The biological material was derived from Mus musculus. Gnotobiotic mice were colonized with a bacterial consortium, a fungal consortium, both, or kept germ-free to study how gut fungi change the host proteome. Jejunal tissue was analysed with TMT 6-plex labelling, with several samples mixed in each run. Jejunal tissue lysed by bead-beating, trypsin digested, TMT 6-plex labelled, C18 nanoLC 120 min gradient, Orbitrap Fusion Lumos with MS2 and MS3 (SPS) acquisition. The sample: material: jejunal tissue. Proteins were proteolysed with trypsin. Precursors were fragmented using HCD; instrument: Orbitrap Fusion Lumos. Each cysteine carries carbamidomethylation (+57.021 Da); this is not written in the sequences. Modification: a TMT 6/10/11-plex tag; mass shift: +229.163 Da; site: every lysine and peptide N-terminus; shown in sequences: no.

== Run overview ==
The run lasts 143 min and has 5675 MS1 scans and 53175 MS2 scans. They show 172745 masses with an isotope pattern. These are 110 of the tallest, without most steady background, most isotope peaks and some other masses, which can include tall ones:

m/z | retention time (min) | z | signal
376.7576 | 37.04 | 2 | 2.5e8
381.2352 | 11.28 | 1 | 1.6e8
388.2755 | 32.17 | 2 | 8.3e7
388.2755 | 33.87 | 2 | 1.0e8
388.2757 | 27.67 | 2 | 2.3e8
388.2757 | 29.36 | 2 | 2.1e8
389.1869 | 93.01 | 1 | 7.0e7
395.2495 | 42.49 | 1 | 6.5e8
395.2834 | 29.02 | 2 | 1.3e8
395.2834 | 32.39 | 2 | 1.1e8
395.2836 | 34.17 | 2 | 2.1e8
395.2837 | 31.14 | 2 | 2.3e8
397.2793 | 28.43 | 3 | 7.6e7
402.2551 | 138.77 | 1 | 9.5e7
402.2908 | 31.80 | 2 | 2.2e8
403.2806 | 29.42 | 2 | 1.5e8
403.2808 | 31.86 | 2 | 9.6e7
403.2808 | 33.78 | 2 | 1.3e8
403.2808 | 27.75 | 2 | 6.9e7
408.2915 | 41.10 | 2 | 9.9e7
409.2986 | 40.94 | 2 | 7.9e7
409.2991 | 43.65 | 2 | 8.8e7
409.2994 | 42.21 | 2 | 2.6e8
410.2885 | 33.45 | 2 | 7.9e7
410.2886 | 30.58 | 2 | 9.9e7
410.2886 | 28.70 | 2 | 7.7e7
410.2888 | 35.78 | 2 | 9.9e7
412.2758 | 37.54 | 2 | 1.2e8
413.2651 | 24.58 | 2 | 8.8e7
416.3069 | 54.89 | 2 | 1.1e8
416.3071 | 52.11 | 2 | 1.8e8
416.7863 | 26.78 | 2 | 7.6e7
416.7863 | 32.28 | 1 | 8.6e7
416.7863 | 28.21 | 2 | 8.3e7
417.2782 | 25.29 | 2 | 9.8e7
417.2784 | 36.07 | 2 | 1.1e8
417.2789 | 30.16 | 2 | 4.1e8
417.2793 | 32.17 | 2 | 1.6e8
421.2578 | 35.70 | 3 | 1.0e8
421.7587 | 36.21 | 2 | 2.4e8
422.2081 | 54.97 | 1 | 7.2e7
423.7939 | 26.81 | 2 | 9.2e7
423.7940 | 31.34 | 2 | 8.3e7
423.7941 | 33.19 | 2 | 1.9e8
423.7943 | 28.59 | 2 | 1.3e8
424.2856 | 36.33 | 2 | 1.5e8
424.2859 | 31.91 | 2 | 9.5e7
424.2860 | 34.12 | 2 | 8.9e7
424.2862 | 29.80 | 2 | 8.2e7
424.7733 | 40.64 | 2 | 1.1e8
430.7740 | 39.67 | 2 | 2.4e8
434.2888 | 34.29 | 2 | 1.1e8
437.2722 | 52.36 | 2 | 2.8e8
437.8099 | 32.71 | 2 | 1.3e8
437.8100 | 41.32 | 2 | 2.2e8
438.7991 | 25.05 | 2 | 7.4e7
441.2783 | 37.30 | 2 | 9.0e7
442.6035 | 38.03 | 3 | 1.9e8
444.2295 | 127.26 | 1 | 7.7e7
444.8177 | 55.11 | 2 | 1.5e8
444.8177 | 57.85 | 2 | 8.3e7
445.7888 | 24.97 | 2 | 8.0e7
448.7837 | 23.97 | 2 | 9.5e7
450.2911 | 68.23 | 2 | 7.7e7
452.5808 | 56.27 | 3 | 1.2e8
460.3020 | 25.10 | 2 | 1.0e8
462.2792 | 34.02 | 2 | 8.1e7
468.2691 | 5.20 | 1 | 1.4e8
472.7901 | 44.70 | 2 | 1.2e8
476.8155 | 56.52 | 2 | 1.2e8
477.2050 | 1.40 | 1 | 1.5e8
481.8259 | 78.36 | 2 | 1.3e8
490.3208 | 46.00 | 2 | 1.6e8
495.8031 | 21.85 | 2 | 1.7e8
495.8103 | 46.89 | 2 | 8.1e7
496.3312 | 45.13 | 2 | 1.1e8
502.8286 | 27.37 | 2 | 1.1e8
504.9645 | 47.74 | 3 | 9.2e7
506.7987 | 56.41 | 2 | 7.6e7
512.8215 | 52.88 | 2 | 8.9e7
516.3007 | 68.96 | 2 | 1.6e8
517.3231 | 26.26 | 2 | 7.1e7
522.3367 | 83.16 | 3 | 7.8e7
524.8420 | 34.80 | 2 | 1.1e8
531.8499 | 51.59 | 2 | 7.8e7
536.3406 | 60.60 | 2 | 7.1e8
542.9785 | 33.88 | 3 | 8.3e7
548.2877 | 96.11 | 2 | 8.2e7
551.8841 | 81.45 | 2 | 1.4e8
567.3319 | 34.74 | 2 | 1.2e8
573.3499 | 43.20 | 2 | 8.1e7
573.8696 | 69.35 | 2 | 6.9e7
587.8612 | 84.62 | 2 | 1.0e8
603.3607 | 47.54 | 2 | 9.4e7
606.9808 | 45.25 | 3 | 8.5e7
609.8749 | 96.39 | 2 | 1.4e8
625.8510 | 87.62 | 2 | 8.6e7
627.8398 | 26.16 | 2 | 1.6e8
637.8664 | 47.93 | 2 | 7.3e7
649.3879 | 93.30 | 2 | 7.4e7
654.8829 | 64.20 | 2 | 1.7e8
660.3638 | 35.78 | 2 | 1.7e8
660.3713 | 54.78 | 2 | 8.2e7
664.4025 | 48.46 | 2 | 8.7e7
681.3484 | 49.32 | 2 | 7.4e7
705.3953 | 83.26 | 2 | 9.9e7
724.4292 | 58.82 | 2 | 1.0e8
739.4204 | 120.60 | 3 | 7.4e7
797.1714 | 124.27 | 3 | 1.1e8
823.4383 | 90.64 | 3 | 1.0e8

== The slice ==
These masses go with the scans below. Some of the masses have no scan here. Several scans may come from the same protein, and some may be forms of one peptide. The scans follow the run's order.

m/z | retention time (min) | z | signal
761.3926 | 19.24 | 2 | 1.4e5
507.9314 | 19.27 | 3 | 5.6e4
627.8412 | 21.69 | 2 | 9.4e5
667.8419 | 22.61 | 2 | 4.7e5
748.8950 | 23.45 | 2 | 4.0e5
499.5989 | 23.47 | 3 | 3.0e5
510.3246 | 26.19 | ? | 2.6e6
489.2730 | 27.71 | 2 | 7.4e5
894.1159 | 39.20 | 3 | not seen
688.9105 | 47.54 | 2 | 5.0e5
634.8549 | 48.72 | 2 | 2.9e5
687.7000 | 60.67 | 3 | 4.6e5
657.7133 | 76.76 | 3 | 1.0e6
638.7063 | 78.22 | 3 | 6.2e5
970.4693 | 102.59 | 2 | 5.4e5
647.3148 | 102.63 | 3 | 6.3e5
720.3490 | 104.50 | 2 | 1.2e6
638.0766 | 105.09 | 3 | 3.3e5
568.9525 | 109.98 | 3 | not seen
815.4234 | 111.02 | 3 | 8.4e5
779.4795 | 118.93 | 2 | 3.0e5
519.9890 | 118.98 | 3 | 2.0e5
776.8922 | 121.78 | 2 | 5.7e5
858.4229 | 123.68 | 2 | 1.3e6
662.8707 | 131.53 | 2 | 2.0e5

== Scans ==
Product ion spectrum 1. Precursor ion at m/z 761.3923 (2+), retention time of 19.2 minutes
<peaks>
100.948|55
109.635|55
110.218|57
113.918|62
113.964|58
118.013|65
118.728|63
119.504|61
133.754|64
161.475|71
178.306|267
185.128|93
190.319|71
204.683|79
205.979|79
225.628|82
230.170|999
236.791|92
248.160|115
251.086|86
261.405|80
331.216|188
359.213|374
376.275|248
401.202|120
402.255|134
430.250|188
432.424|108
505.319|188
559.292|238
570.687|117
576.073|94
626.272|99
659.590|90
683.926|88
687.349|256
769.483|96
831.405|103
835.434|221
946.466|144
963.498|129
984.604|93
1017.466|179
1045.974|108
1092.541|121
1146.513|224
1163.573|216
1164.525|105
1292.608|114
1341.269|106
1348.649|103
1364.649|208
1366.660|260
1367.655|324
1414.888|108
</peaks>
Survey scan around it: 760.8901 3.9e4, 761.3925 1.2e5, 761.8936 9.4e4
Annotated peaks: y1 +K at 376.275; y2 +E at 505.319; y6 at 835.434; y7 +Q at 963.498; y8 +E at 1092.541; y9 +A at 1163.573; b1 +E at 359.213; b2 +A at 430.250; b3 +E at 559.292; b4 +Q at 687.349; b6 +GS at 831.405; b8 +GE at 1017.466; b9 +E at 1146.513; y7-NH3 at 946.466; a1 at 331.216; a2 at 402.255; cleaved tag at 230.170
Call: EAEQGSGEEK
Reliability: confident
Also possible: none
From: ATP-binding cassette sub-family F member 1 (Abcf1, Q6P542)

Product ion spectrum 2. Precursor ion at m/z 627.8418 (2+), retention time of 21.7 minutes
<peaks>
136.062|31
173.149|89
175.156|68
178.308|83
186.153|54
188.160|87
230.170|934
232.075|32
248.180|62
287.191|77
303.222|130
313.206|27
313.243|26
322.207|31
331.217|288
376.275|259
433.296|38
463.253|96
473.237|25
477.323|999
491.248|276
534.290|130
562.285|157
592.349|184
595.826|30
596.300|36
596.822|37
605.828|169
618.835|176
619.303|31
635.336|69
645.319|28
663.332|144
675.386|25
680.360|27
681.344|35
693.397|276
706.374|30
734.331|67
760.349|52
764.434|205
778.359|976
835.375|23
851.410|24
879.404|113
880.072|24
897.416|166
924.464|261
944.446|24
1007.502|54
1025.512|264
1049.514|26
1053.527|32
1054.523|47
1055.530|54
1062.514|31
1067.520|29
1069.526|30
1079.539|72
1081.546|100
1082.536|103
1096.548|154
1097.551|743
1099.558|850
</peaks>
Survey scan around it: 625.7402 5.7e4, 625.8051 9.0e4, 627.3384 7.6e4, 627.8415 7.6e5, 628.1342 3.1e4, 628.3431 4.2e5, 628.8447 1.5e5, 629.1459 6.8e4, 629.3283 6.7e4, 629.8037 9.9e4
Annotated peaks: y1 +K at 376.275; y2 +T at 477.323; y3 +D at 592.349; y4 +T at 693.397; y5 +A at 764.434; y6 +C at 924.464; b1 +T at 331.217; b2 +C at 491.248; b3 +A at 562.285; b4 +T at 663.332; b5 +D at 778.359; b6 +T at 879.404; y4-H2O at 675.386; b2-H2O at 473.237; b4-H2O at 645.319; b5-H2O at 760.349; a1 at 303.222; a2 at 463.253; a3 at 534.290; a4 at 635.336; a6 at 851.410; prec-H2O++ at 618.835; int CA at 232.075; cleaved tag at 230.170
Call: TCATDTK
Reliability: confident
Also possible: none
From: Guanine nucleotide-binding protein G(i) subunit alpha-3 (Gnai3, Q9DC51) (or a close relative)

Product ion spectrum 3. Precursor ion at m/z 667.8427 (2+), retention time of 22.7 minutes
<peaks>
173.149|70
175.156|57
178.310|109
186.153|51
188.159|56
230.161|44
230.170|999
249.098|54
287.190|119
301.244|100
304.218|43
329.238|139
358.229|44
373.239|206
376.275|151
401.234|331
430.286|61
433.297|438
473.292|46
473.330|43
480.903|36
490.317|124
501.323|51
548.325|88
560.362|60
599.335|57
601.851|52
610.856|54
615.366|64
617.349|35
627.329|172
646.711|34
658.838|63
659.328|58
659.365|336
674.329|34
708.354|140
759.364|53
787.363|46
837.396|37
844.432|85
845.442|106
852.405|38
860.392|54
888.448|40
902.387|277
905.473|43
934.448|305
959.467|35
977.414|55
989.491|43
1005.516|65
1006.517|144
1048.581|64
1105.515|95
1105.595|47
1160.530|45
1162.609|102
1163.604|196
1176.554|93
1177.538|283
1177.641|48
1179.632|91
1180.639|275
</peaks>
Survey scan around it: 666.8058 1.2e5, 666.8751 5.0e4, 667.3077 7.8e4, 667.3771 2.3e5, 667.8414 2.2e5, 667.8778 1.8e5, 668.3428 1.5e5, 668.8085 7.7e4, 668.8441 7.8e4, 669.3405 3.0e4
Annotated peaks: y1 +K at 376.275; y2 +G at 433.297; y3 +D at 548.325; y4 +C at 708.354; y5 +E at 837.396; y6 +P at 934.448; b1 +G at 287.190; b2 +N at 401.234; b4 +PE at 627.329; b5 +C at 787.363; b6 +D at 902.387; a2 at 373.239; a4 at 599.335; a5 at 759.364; prec-H2O++ at 658.838; prec-NH3++ at 659.328; cleaved tag at 230.170
Call: GNPECDGK
Reliability: confident
Also possible: none
From: Suppressor of tumorigenicity 14 protein homolog (St14, P56677)

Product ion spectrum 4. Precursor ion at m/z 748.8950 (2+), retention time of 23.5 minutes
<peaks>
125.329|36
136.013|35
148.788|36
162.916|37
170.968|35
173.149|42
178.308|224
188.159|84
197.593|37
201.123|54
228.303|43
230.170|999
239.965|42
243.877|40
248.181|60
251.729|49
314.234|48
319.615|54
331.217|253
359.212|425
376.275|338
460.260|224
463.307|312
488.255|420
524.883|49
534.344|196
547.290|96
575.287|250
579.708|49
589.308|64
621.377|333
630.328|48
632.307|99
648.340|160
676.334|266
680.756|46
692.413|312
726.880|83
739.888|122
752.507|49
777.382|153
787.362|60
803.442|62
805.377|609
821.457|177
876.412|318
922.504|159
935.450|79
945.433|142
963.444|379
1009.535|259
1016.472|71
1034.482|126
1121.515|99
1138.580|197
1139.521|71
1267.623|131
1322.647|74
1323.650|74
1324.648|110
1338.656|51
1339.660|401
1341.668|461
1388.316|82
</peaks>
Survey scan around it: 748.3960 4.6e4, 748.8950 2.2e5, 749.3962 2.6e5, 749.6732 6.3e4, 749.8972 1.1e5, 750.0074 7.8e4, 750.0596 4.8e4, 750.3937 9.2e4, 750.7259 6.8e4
Annotated peaks: y1 +K at 376.275; y2 +S at 463.307; y3 +A at 534.344; y4 +S at 621.377; y5 +A at 692.413; y6 +E at 821.457; y7 +T at 922.504; y8 +S at 1009.535; y9 +E at 1138.580; b1 +E at 359.212; b2 +E at 488.255; b3 +S at 575.287; b4 +T at 676.334; b5 +E at 805.377; b6 +A at 876.412; b7 +S at 963.444; b8 +A at 1034.482; b9 +S at 1121.515; y6-H2O at 803.442; b5-H2O at 787.362; b7-H2O at 945.433; b8-H2O at 1016.472; a1 at 331.217; a2 at 460.260; a3 at 547.290; a4 at 648.340; a5 at 777.382; a7 at 935.450; prec-H2O++ at 739.888; cleaved tag at 230.170
Call: EESTEASASK
Reliability: confident
Also possible: none
From: Signal peptide peptidase (Hm13, Q9D8V0)

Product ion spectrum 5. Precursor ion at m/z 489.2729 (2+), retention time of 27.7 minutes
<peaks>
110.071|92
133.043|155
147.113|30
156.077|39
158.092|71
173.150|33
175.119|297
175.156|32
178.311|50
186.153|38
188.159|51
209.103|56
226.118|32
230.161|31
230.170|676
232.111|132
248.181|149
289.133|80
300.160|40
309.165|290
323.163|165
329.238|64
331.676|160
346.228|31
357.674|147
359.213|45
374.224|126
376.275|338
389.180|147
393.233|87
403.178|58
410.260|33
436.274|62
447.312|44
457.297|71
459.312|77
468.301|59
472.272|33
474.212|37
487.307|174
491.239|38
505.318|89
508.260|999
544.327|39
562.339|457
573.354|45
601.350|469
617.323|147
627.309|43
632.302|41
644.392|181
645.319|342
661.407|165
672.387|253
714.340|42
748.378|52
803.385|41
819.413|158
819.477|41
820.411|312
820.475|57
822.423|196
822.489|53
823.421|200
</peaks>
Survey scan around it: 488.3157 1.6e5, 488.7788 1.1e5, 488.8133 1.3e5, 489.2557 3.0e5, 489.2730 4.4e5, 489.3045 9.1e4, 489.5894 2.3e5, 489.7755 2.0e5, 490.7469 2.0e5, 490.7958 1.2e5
Annotated peaks: y1 +R at 175.119; y4 +NAM at 491.239; b2 +GS at 374.224; b3 +I at 487.307; b4 +N at 601.350; b5 +A at 672.387; y1-NH3 at 158.092; y2-NH3 at 289.133; y4-NH3 at 474.212; a2 at 346.228; a3 at 459.312; a4 at 573.354; a5 at 644.392; cleaved tag at 230.170
Call: GSINAMR
Reliability: probable
Also possible: none
From: Glutathione S-transferase kappa 1 (Gstk1, Q9DCM2)

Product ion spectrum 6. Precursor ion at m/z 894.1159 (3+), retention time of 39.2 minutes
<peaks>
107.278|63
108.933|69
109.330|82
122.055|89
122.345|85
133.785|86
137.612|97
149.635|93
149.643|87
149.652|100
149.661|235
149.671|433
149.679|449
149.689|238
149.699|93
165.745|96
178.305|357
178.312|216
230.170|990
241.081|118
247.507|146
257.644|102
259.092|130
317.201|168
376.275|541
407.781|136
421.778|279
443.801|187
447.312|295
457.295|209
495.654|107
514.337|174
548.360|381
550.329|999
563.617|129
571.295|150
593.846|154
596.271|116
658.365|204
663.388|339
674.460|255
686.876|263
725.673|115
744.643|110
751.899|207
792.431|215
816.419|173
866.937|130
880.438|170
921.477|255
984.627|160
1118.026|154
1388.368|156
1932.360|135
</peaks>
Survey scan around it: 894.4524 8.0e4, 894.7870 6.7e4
Annotated peaks: y1 +K at 376.275; y2 +A at 447.312; y3 +T at 548.360; y4 +D at 663.388; y5 +E at 792.431; y6 +E at 921.477; b1 +S at 317.201; b2 +K at 674.460; b4++ +PA at 421.778; b5++ +A at 457.295; b6 +A at 984.627; b7++ +D at 550.329; b8++ +S at 593.846; b9++ +E at 658.365; b10++ +G at 686.876; b13++ +EEE at 880.438; int EE-H2O at 241.081; int EE at 259.092; cleaved tag at 230.170
Call: SKPAAADSEGEEEEEDTAK
Reliability: confident
Also possible: none
From: ATP-binding cassette sub-family F member 1 (Abcf1, Q6P542)

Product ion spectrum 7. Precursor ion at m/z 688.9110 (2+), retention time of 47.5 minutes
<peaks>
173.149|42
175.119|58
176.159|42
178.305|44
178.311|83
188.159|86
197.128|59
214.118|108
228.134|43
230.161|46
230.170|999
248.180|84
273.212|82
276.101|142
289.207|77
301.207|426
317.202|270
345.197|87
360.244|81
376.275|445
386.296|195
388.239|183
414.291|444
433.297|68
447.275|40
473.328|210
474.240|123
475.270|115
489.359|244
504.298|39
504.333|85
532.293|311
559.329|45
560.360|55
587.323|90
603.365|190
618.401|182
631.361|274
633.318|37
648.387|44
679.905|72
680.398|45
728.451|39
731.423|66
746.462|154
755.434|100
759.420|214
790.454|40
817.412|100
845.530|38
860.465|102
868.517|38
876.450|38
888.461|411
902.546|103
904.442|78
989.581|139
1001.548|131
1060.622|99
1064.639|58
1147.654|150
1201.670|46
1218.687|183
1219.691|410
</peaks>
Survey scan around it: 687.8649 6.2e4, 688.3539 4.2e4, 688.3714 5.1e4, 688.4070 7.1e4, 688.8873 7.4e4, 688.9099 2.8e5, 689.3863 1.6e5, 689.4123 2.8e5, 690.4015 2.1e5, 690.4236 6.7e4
Annotated peaks: y1 +K at 376.275; y2 +L at 489.359; y3 +E at 618.401; y4 +Q at 746.462; y5 +V at 845.530; y6 +G at 902.546; y7 +S at 989.581; y8 +A at 1060.622; b1 +S at 317.202; b2 +A at 388.239; b3 +S at 475.270; b4 +G at 532.293; b5 +V at 631.361; b6 +Q at 759.420; b7 +E at 888.461; b8 +L at 1001.548; y4-H2O at 728.451; a1 at 289.207; a2 at 360.244; a3 at 447.275; a4 at 504.298; a5 at 603.365; a6 at 731.423; a7 at 860.465; prec-H2O++ at 679.905; prec-NH3++ at 680.398; int VQ at 228.134; cleaved tag at 230.170
Call: SASGVQELK
Reliability: confident
Also possible: none
From: Suppressor of tumorigenicity 14 protein homolog (St14, P56677)

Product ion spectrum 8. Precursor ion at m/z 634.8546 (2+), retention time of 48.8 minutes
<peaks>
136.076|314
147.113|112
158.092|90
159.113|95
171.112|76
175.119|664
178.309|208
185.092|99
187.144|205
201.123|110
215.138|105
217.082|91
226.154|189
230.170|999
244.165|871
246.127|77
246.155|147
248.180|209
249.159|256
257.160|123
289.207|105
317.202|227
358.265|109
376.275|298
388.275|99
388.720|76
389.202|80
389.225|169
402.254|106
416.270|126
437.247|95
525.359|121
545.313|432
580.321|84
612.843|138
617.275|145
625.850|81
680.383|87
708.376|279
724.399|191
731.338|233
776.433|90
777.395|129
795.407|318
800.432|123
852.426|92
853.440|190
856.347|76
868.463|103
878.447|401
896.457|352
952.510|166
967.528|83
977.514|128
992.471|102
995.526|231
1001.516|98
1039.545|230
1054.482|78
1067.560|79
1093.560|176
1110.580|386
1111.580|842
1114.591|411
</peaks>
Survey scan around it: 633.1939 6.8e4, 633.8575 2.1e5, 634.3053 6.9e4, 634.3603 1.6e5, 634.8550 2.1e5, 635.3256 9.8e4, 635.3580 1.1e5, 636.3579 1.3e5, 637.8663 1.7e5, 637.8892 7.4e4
Annotated peaks: y1 +R at 175.119; y6 at 724.399; y7 +E at 853.440; y8 +V at 952.510; b1 +S at 317.202; b2 +V at 416.270; b3 +E at 545.313; b4 +Y at 708.376; b5 +S at 795.407; b6 +T at 896.457; b7 +V at 995.526; y1-NH3 at 158.092; y2-NH3 at 257.160; b5-H2O at 777.395; b6-H2O at 878.447; b7-H2O at 977.514; a1 at 289.207; a2 at 388.275; a4 at 680.383; a6 at 868.463; a7 at 967.528; prec-H2O++ at 625.850; imm Y at 136.076; cleaved tag at 230.170
Call: SVEYSTVVR
Reliability: confident
Also possible: none
From: Suppressor of tumorigenicity 14 protein homolog (St14, P56677)

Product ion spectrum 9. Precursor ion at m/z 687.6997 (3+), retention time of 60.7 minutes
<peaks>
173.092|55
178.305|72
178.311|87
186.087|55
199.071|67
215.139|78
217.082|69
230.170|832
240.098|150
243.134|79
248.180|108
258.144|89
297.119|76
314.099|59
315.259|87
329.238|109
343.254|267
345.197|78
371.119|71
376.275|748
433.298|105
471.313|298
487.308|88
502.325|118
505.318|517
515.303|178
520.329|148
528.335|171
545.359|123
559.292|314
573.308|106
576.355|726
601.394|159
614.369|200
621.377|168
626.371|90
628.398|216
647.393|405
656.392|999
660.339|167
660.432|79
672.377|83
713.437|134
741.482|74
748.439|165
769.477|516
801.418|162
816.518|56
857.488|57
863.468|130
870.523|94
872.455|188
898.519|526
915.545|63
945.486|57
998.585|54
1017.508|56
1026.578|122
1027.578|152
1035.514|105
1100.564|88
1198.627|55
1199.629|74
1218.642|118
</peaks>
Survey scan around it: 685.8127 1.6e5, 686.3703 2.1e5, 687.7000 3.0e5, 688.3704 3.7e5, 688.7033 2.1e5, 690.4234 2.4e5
Annotated peaks: y1 +K at 376.275; y2 +E at 505.318; y3 +A at 576.355; y4 +A at 647.393; y5 +T at 748.439; y6 +D at 863.468; y8 +GD at 1035.514; b1 +L at 343.254; b2 +Q at 471.313; b3 +G at 528.335; b4 +Q at 656.392; b5 +L at 769.477; b6 +E at 898.519; b7 +Q at 1026.578; b9 +GD at 1198.627; y2-H2O at 487.308; y8-H2O at 1017.508; a1 at 315.259; a4 at 628.398; a5 at 741.482; a6 at 870.523; a7 at 998.585; int TA at 173.092; int QG at 186.087; int DT-H2O at 199.071; int LE-CO at 215.139; int DT at 217.082; int LE at 243.134; cleaved tag at 230.170; b7 13C at 1027.578; b9 13C at 1199.629
Call: LQGQLEQGDDTAAEK
Reliability: confident
Also possible: none
From: ATP-binding cassette sub-family F member 1 (Abcf1, Q6P542)

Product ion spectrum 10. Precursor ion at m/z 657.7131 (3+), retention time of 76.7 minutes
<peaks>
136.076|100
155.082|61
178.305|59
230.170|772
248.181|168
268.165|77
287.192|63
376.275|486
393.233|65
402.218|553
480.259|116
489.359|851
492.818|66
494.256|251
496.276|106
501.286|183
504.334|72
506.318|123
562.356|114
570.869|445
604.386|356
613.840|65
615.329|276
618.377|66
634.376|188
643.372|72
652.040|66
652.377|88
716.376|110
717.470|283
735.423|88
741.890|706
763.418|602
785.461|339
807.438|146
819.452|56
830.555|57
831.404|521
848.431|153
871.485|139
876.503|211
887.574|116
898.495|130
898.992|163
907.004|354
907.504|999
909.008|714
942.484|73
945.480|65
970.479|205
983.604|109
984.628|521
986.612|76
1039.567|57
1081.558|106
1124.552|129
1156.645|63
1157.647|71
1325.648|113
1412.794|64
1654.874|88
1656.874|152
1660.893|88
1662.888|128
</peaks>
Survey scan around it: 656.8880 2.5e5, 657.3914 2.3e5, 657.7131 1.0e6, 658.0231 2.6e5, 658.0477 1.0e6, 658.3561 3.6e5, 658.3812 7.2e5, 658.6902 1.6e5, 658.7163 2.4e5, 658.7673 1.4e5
Annotated peaks: y1 +K at 376.275; y2 +L at 489.359; y3 +D at 604.386; y4 +L at 717.470; y5 +L at 830.555; y6 +G at 887.574; y7 +P at 984.628; y7++ at 492.818; y8++ +R at 570.869; y12++ at 785.461; b1 +G at 287.192; b2 +D at 402.218; b3 +V at 501.286; b4 +N at 615.329; b5 +T at 716.376; b6 +D at 831.404; b7++ +R at 494.256; b12++ at 741.890; y8-NH3++ at 562.356; b7-NH3 at 970.479; b9-NH3 at 1124.552; prec-NH3+++ at 652.040; int PG at 155.082; int PGL at 268.165; int PGLLD at 496.276; cleaved tag at 230.170; prec-NH3+++ 13C at 652.377
Call: GDVNTDRPGLLDLK
Reliability: confident
Also possible: none
From: Acyl-CoA-binding protein (Dbi, P31786)

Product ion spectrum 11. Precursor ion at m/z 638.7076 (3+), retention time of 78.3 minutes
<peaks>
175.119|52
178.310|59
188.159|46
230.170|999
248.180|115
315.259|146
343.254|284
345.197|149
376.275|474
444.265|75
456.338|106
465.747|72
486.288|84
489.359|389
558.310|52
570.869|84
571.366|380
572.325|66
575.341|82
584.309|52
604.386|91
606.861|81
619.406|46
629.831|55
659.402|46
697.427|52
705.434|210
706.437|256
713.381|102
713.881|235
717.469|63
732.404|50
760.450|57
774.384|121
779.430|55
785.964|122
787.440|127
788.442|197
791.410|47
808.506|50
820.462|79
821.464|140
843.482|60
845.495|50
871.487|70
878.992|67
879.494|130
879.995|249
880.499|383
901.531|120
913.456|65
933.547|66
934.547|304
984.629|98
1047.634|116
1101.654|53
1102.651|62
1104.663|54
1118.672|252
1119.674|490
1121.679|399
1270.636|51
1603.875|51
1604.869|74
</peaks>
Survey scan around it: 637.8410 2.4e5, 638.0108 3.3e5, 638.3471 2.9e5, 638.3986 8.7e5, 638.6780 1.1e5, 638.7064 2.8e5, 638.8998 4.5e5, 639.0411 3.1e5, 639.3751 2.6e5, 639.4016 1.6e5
Compared with scan 10, the neutral mass is about 57.02 Da lighter. The peaks in common include that scan's y1, y2, y3, y4, y7 and y8++. Moved by the same mass, divided by the ion's charge: scan 10's b2 to 345.197 (b1 here), b3 to 444.265 (b2 here), b4 to 558.310 (b3 here), b6 to 774.384 (b5 here), b7++ to 465.747 (b6++ here).
Annotated peaks: y1 +K at 376.275; y2 +L at 489.359; y3 +D at 604.386; y4 +L at 717.469; y7 +PGL at 984.629; y8++ +R at 570.869; b1 +D at 345.197; b2 +V at 444.265; b3 +N at 558.310; b5 +TD at 774.384; b6++ +R at 465.747; b11++ at 713.381; b6-NH3 at 913.456; cleaved tag at 230.170
Call: DVNTDRPGLLDLK
Reliability: confident
Also possible: none
From: Acyl-CoA-binding protein (Dbi, P31786)

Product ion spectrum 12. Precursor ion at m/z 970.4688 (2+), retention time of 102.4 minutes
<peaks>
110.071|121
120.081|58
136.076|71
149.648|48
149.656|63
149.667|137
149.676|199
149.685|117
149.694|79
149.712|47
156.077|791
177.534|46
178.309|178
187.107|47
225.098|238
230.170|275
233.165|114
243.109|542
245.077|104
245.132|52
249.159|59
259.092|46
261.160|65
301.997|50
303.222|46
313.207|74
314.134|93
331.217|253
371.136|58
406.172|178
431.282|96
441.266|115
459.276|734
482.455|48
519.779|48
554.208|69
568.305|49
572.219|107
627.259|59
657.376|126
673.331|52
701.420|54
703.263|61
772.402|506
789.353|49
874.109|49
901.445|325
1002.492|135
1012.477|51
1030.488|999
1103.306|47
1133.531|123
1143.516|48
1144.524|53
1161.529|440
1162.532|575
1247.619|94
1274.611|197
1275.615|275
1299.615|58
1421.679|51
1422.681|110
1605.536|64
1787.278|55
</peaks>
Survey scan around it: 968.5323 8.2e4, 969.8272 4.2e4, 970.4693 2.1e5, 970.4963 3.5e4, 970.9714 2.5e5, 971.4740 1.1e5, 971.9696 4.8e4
Annotated peaks: y1 +H at 156.077; y2 +S at 243.109; y3 +Y at 406.172; b1 +T at 331.217; b2 +Q at 459.276; b4 +PT at 657.376; b5 +D at 772.402; b6 +E at 901.445; b7 +E at 1030.488; b8 +M at 1161.529; b9 +L at 1274.611; b10 +F at 1421.679; y2-H2O at 225.098; b2-H2O at 441.266; b7-H2O at 1012.477; b8-H2O at 1143.516; a1 at 303.222; a2 at 431.282; a7 at 1002.492; a8 at 1133.531; int LF-CO at 233.165; int DE at 245.077; int ML at 245.132; int EE at 259.092; int LF at 261.160; int PTD at 314.134; int PTDEE at 572.219; int PTDEEM at 703.263; imm H at 110.071; imm F at 120.081; imm Y at 136.076; cleaved tag at 230.170; b8-H2O 13C at 1144.524; b8 13C at 1162.532; b9 13C at 1275.615
Call: TQPTDEEMLFIYSH
Reliability: confident
Also possible: none
From: Acyl-CoA-binding protein (Dbi, P31786)

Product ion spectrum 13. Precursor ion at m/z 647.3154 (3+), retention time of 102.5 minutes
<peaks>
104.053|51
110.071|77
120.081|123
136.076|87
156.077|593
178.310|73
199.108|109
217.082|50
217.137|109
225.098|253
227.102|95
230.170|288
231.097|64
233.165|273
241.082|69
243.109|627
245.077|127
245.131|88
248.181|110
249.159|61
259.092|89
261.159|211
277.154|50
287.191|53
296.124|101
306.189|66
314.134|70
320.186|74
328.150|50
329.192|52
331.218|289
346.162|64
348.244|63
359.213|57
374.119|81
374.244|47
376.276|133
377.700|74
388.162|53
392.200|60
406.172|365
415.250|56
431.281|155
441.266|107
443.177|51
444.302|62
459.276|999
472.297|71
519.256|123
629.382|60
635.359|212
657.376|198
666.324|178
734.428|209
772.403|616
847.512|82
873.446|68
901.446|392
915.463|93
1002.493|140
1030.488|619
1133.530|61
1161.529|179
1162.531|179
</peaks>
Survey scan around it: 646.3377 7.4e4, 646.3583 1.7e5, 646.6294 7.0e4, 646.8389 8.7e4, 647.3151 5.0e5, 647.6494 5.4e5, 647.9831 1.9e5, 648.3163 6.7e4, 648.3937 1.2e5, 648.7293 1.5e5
The same neutral mass as scan 12, at another charge and at about the same time. The peaks in common include that scan's b4, b5, b6, b7, b8, y1, y2 and y3.
Annotated peaks: y1 +H at 156.077; y2 +S at 243.109; y3 +Y at 406.172; y4 +I at 519.256; y5 +F at 666.324; b1 +T at 331.218; b2 +Q at 459.276; b4 +PT at 657.376; b5 +D at 772.403; b6 +E at 901.446; b7 +E at 1030.488; b8 +M at 1161.529; y2-H2O at 225.098; y3-H2O at 388.162; b2-H2O at 441.266; a2 at 431.281; a4 at 629.382; a6 at 873.446; a7 at 1002.493; a8 at 1133.530; int PT at 199.108; int TD at 217.082; int ML-CO at 217.137; int EE-CO at 231.097; int LF-CO at 233.165; int EE-H2O at 241.082; int DE at 245.077; int ML at 245.131; int IY-CO at 249.159; int EE at 259.092; int LF at 261.159; int IY at 277.154; int PTD-H2O at 296.124; int PTD at 314.134; int DEE at 374.119; int LFI at 374.244; int MLF at 392.200; int PTDE at 443.177; imm M at 104.053; imm H at 110.071; imm F at 120.081; imm Y at 136.076; cleaved tag at 230.170; b8 13C at 1162.531
Call: TQPTDEEMLFIYSH
Reliability: confident
Also possible: none
From: Acyl-CoA-binding protein (Dbi, P31786)

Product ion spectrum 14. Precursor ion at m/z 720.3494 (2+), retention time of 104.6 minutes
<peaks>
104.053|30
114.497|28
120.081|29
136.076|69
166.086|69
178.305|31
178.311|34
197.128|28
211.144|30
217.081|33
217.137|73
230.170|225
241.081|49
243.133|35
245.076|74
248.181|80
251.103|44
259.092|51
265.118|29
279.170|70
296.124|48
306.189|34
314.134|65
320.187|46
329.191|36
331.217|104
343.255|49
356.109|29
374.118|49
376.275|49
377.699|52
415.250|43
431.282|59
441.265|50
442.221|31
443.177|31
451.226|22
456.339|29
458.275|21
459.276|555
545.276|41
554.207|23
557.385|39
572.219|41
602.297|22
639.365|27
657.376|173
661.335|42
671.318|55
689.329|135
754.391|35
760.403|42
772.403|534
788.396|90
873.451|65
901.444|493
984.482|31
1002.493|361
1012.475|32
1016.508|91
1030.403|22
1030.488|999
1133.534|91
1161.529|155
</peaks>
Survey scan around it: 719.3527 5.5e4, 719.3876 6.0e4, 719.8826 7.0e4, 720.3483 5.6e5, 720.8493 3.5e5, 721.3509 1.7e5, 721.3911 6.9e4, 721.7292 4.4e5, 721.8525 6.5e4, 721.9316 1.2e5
Compared with scan 12, the neutral mass is about 500.24 Da lighter. The peaks in common include scan 12's b1, b2, b4, b5, b6, b7 and b8.
Annotated peaks: y1 +F at 166.086; y2 +L at 279.170; b1 +T at 331.217; b2 +Q at 459.276; b4 +PT at 657.376; b5 +D at 772.403; b6 +E at 901.444; b7 +E at 1030.488; b8 +M at 1161.529; b2-H2O at 441.265; b4-H2O at 639.365; b5-H2O at 754.391; b7-H2O at 1012.475; a2 at 431.282; a6 at 873.451; a7 at 1002.493; a8 at 1133.534; int TD at 217.081; int EE-H2O at 241.081; int DE at 245.076; int EE at 259.092; int PTD-H2O at 296.124; int PTD at 314.134; int DEE-H2O at 356.109; int DEE at 374.118; int PTDE at 443.177; int PTDEE at 572.219; imm M at 104.053; imm F at 120.081; cleaved tag at 230.170
Call: TQPTDEEMLF
Reliability: confident
Also possible: none
From: Acyl-CoA-binding protein (Dbi, P31786)

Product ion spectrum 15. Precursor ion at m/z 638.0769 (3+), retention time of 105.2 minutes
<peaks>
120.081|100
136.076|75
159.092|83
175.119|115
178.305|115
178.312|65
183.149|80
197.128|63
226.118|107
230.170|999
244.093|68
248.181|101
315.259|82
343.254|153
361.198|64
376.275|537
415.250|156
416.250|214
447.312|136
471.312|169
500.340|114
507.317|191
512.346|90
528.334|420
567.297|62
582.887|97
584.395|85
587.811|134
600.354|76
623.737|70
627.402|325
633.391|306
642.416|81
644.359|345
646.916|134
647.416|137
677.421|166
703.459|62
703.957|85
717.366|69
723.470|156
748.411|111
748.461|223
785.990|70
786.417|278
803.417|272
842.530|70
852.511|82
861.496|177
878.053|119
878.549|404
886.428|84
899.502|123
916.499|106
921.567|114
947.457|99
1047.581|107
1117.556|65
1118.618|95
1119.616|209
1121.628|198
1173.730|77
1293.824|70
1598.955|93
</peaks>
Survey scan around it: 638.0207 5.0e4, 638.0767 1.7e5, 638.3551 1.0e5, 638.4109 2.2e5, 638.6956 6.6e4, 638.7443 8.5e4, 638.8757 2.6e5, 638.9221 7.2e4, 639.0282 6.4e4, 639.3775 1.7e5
Annotated peaks: y1 +K at 376.275; y2 +M at 507.317; y4 +GI at 677.421; y5 +A at 748.461; b1 +L at 343.254; b2 +Q at 471.312; b3 +L at 584.395; b8++ at 582.887; b10++ +AG at 646.916; b11++ +I at 703.459; b4-NH3 at 723.470; b6-NH3 at 921.567; a1 at 315.259; cleaved tag at 230.170; b10++ 13C at 647.416; b11++ 13C at 703.957
Call: LQLRPTLIAGIMK
Reliability: confident
Also possible: none
From: Glutathione S-transferase kappa 1 (Gstk1, Q9DCM2)

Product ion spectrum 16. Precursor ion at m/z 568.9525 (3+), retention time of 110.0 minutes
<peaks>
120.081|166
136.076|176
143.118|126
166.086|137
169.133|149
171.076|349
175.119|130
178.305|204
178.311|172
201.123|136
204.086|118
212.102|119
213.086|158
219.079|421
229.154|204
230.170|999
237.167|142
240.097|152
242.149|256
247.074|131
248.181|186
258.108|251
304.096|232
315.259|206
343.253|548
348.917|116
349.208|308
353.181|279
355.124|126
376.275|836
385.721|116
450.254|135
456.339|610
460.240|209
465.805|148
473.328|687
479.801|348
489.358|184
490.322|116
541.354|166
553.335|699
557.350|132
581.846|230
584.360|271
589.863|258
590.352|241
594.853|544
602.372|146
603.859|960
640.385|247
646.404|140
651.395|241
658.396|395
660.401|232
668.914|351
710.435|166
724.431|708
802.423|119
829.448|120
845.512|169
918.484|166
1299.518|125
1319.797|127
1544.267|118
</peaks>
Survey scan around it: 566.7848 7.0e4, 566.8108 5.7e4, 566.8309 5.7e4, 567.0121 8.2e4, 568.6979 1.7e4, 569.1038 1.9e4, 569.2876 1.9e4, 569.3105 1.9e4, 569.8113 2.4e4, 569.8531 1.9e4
Annotated peaks: -
Call: unassigned

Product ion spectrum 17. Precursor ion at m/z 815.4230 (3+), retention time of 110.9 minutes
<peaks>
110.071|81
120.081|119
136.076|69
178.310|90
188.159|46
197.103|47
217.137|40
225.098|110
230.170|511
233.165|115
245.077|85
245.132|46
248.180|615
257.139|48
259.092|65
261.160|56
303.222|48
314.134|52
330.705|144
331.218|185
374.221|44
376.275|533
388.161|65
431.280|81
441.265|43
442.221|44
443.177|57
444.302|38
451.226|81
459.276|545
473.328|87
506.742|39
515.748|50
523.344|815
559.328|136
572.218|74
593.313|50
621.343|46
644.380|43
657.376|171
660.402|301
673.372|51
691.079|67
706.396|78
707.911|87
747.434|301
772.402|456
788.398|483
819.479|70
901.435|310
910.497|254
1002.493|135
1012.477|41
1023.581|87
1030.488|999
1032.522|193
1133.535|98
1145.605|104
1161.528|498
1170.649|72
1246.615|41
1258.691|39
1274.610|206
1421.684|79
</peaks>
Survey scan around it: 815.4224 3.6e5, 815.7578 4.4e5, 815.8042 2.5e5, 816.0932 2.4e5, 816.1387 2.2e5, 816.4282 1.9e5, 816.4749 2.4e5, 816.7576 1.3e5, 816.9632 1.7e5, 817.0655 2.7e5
Relative to scan 13, the neutral mass is about 504.32 Da heavier. The peaks in common include that scan's b1, b2, b4, b5, b7 and b8. Moved by the same mass: scan 13's y1 to 660.402 (y3 here), y2 to 747.434 (y4 here), y3 to 910.497 (y5 here), y4 to 1023.581 (y6 here), y5 to 1170.649 (y7 here).
Annotated peaks: y1 +K at 376.275; y2 +F at 523.344; y3 +H at 660.402; y3++ at 330.705; y4 +S at 747.434; y4++ at 374.221; y5 +Y at 910.497; y6 +I at 1023.581; y7 +F at 1170.649; b1 +T at 331.218; b2 +Q at 459.276; b4 +PT at 657.376; b5 +D at 772.402; b7 +EE at 1030.488; b8 +M at 1161.528; b9 +L at 1274.610; b10 +F at 1421.684; b2-H2O at 441.265; b7-H2O at 1012.477; a1 at 303.222; a2 at 431.280; a7 at 1002.493; a8 at 1133.535; a9 at 1246.615; int SH-CO at 197.103; int ML-CO at 217.137; int SH at 225.098; int LF-CO at 233.165; int DE at 245.077; int ML at 245.132; int EE at 259.092; int LF at 261.160; int PTD at 314.134; int YSH at 388.161; int PTDE at 443.177; int PTDEE at 572.218; imm H at 110.071; imm F at 120.081; imm Y at 136.076; cleaved tag at 230.170
Call: TQPTDEEMLFIYSHFK
Reliability: confident
Also possible: none
From: Acyl-CoA-binding protein (Dbi, P31786)

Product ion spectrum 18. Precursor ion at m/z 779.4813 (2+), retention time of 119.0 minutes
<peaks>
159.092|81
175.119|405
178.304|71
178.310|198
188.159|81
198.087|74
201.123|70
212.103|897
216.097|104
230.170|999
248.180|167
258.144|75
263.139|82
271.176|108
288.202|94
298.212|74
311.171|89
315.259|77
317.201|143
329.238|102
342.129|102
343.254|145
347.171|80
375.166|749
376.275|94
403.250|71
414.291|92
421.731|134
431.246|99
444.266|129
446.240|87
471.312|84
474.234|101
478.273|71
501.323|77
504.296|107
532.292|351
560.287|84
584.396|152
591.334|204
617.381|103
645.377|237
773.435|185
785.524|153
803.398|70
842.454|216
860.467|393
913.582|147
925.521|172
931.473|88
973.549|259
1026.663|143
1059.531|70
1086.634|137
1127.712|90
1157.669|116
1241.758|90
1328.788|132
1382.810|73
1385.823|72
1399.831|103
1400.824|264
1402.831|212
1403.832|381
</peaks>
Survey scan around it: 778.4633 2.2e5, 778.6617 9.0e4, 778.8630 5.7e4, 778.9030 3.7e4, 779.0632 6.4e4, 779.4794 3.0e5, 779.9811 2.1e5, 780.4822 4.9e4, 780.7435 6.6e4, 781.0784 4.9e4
Annotated peaks: y1 +R at 175.119; y2 +I at 288.202; y7 at 785.524; y8 +Q at 913.582; y9 +I at 1026.663; y10 +T at 1127.712; y11 +N at 1241.758; b1 +S at 317.201; b2 +N at 431.246; b3 +T at 532.292; b4 +I at 645.377; b5 +Q at 773.435; b6 +S at 860.467; b7 +I at 973.549; b8 +I at 1086.634; b9 +A at 1157.669; y2-NH3 at 271.176; b6-H2O at 842.454; a2 at 403.250; a3 at 504.296; a4 at 617.381; int IIA at 298.212; cleaved tag at 230.170
Call: SNTIQSIIAIIR
Reliability: confident
Also possible: none
From: Guanine nucleotide-binding protein G(i) subunit alpha-3 (Gnai3, Q9DC51) (or a close relative)

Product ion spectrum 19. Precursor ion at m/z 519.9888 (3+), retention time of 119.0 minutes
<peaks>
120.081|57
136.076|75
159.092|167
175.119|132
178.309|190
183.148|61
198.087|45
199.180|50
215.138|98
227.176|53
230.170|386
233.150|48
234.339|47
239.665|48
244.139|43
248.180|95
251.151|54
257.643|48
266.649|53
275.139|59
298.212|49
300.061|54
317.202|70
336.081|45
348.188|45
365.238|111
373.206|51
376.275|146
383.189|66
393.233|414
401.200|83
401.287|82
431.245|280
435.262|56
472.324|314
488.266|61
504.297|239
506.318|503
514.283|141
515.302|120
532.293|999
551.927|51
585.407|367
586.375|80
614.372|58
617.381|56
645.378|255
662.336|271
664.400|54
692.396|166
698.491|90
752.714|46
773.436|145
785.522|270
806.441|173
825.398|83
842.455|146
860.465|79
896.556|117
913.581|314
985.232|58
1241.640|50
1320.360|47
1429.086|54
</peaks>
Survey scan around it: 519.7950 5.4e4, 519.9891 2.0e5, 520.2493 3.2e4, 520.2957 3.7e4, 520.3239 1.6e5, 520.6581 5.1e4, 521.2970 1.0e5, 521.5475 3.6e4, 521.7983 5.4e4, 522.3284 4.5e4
Same neutral mass as scan 18, at another charge and at about the same time. Shared peaks include that scan's b2, b3, b4, b5, b6, y1, y7 and y8.
Annotated peaks: y1 +R at 175.119; y3 +II at 401.287; y4 +A at 472.324; y5 +I at 585.407; y6 +I at 698.491; y7 +S at 785.522; y8 +Q at 913.581; b1 +S at 317.202; b2 +N at 431.245; b3 +T at 532.293; b4 +I at 645.378; b5 +Q at 773.436; b6 +S at 860.465; y8-NH3 at 896.556; b3-H2O at 514.283; b6-H2O at 842.455; a3 at 504.297; a4 at 617.381; int II-CO at 199.180; int TI at 215.138; int II at 227.176; int IIA at 298.212; cleaved tag at 230.170
Call: SNTIQSIIAIIR
Reliability: confident
Also possible: none
From: Guanine nucleotide-binding protein G(i) subunit alpha-3 (Gnai3, Q9DC51) (or a close relative)

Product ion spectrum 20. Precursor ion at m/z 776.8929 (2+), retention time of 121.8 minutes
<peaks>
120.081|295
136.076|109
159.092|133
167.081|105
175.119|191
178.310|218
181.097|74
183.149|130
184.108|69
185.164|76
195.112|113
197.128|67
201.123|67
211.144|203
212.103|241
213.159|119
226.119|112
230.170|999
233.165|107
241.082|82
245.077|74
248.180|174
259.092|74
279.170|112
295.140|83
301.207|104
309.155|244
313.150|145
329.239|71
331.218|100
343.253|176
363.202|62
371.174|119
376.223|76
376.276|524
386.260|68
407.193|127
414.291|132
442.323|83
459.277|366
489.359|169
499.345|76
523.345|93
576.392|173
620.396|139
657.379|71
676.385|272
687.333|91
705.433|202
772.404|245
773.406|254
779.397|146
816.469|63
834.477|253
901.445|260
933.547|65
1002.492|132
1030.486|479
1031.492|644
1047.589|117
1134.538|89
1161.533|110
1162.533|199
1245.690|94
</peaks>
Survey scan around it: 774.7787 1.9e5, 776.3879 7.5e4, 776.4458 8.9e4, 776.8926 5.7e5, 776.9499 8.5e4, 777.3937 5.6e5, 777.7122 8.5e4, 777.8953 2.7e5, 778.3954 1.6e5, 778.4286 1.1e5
Relative to scan 14, this peptide measures about 113.09 Da heavier. Shared peaks include scan 14's b1, b2, b4, b5, b6, b7 and b8. Shifted by that mass: scan 14's y1 to 279.170 (y2 here).
Annotated peaks: y2 +FI at 279.170; b1 +T at 331.218; b2 +Q at 459.277; b4 +PT at 657.379; b5 +D at 772.404; b6 +E at 901.445; b7 +E at 1030.486; b8 +M at 1161.533; a7 at 1002.492; imm F at 120.081; cleaved tag at 230.170
Call: TQPTDEEMLFI
Reliability: confident
Also possible: none
From: Acyl-CoA-binding protein (Dbi, P31786)

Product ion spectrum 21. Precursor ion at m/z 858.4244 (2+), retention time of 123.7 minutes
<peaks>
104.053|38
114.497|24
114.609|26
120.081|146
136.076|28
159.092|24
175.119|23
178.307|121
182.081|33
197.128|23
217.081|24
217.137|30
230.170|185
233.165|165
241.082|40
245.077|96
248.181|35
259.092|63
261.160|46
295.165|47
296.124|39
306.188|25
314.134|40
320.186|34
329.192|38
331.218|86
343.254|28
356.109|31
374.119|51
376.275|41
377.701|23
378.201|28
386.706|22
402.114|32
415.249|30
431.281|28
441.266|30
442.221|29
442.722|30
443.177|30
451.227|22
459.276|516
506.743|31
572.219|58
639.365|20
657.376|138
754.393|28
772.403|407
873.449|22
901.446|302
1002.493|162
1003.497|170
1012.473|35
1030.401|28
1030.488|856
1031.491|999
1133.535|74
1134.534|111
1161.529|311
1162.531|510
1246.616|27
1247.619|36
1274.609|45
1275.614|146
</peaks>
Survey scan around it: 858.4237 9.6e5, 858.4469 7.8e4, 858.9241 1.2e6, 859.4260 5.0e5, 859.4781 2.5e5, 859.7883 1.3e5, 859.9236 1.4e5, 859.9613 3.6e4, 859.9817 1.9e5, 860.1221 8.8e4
Against scan 20, the neutral mass is about 163.06 Da heavier. The peaks in common include that scan's b1, b2, b4, b5, b6, b7 and b8.
Annotated peaks: y1 +Y at 182.081; y2 +I at 295.165; b1 +T at 331.218; b2 +Q at 459.276; b4 +PT at 657.376; b5 +D at 772.403; b6 +E at 901.446; b7 +E at 1030.488; b8 +M at 1161.529; b9 +L at 1274.609; b2-H2O at 441.266; b4-H2O at 639.365; b5-H2O at 754.393; b7-H2O at 1012.473; a2 at 431.281; a6 at 873.449; a7 at 1002.493; a8 at 1133.535; a9 at 1246.616; int TD at 217.081; int LF-CO at 233.165; int EE-H2O at 241.082; int DE at 245.077; int EE at 259.092; int LF at 261.160; int PTD-H2O at 296.124; int PTD at 314.134; int DEE-H2O at 356.109; int DEE at 374.119; int PTDE at 443.177; int PTDEE at 572.219; imm M at 104.053; imm F at 120.081; imm Y at 136.076; cleaved tag at 230.170; a7 13C at 1003.497; b7 13C at 1031.491; a9 13C at 1247.619
Call: TQPTDEEMLFIY
Reliability: confident
Also possible: none
From: Acyl-CoA-binding protein (Dbi, P31786)

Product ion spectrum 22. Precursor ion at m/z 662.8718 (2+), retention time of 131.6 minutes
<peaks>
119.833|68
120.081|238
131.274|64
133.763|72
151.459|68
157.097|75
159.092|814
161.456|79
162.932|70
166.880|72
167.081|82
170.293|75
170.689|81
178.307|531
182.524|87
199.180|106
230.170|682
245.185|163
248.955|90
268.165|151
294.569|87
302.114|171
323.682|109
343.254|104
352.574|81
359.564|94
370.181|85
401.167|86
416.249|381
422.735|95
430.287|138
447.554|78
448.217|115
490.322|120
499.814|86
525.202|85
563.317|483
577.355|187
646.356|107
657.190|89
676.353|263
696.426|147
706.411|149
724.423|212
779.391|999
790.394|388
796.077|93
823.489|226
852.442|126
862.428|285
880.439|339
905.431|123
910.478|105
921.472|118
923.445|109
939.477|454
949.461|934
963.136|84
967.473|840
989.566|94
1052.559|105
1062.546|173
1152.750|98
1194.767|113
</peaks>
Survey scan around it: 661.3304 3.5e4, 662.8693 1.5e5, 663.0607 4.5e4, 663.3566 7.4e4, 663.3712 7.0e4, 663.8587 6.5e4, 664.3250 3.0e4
Annotated peaks: y2 +IL at 245.185; b1 +W at 416.249; b2 +F at 563.317; b4 +TD at 779.391; b5 +T at 880.439; b6 +S at 967.473; b3-H2O at 646.356; b5-H2O at 862.428; b6-H2O at 949.461; b7-H2O at 1062.546; a5 at 852.442; a6 at 939.477; imm F at 120.081; imm W at 159.092; cleaved tag at 230.170
Call: WFTDTSIIL
Reliability: confident
Also possible: none
From: Guanine nucleotide-binding protein G(i) subunit alpha-3 (Gnai3, Q9DC51) (or a close relative)

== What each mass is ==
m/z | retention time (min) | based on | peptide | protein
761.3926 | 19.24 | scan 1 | EAEQGSGEEK | Abcf1
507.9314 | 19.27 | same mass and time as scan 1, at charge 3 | EAEQGSGEEK | Abcf1
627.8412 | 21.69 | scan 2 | TCATDTK | Gnai3 (or a close relative)
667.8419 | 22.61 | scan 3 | GNPECDGK | St14
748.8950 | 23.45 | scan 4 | EESTEASASK | Hm13
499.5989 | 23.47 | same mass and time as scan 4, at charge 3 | EESTEASASK | Hm13
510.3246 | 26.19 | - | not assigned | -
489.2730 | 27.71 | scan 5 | GSINAMR | Gstk1
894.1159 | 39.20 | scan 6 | SKPAAADSEGEEEEEDTAK | Abcf1
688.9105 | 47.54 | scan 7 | SASGVQELK | St14
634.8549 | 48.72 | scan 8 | SVEYSTVVR | St14
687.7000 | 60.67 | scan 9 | LQGQLEQGDDTAAEK | Abcf1
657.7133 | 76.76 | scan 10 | GDVNTDRPGLLDLK | Dbi
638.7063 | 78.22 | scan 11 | DVNTDRPGLLDLK | Dbi
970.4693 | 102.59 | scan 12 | TQPTDEEMLFIYSH | Dbi
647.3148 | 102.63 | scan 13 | TQPTDEEMLFIYSH | Dbi
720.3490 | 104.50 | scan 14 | TQPTDEEMLF | Dbi
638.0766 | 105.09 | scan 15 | LQLRPTLIAGIMK | Gstk1
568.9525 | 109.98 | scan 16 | not assigned | -
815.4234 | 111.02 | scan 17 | TQPTDEEMLFIYSHFK | Dbi
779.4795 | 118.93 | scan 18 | SNTIQSIIAIIR | Gnai3 (or a close relative)
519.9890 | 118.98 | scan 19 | SNTIQSIIAIIR | Gnai3 (or a close relative)
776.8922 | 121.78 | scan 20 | TQPTDEEMLFI | Dbi
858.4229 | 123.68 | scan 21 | TQPTDEEMLFIY | Dbi
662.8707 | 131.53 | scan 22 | WFTDTSIIL | Gnai3 (or a close relative)

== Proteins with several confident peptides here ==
- Scans 1, 6 and 9: 3 peptides of ATP-binding cassette sub-family F member 1 (Abcf1, Q6P542). These scans cover residues 187-205, 220-229 and 389-403 of its 837 residues.
- Scans 2, 18, 19 and 22: 3 peptides of Guanine nucleotide-binding protein G(i) subunit alpha-3 (Gnai3, Q9DC51). These scans cover residues 75-86, 258-266 and 324-330 of its 354 residues. Each could also come from a close relative.
- Scans 3, 7 and 8: 3 peptides of Suppressor of tumorigenicity 14 protein homolog (St14, P56677). These scans cover residues 583-590, 685-693 and 720-728 of its 855 residues.
- Scans 5 and 15: 2 peptides of Glutathione S-transferase kappa 1 (Gstk1, Q9DCM2). These scans cover residues 37-49 and 95-101 of its 226 residues.
- Scans 10, 11, 12, 13, 14, 17, 20 and 21: 7 peptides of Acyl-CoA-binding protein (Dbi, P31786). These scans cover residues 18-33 and 38-51 of its 87 residues.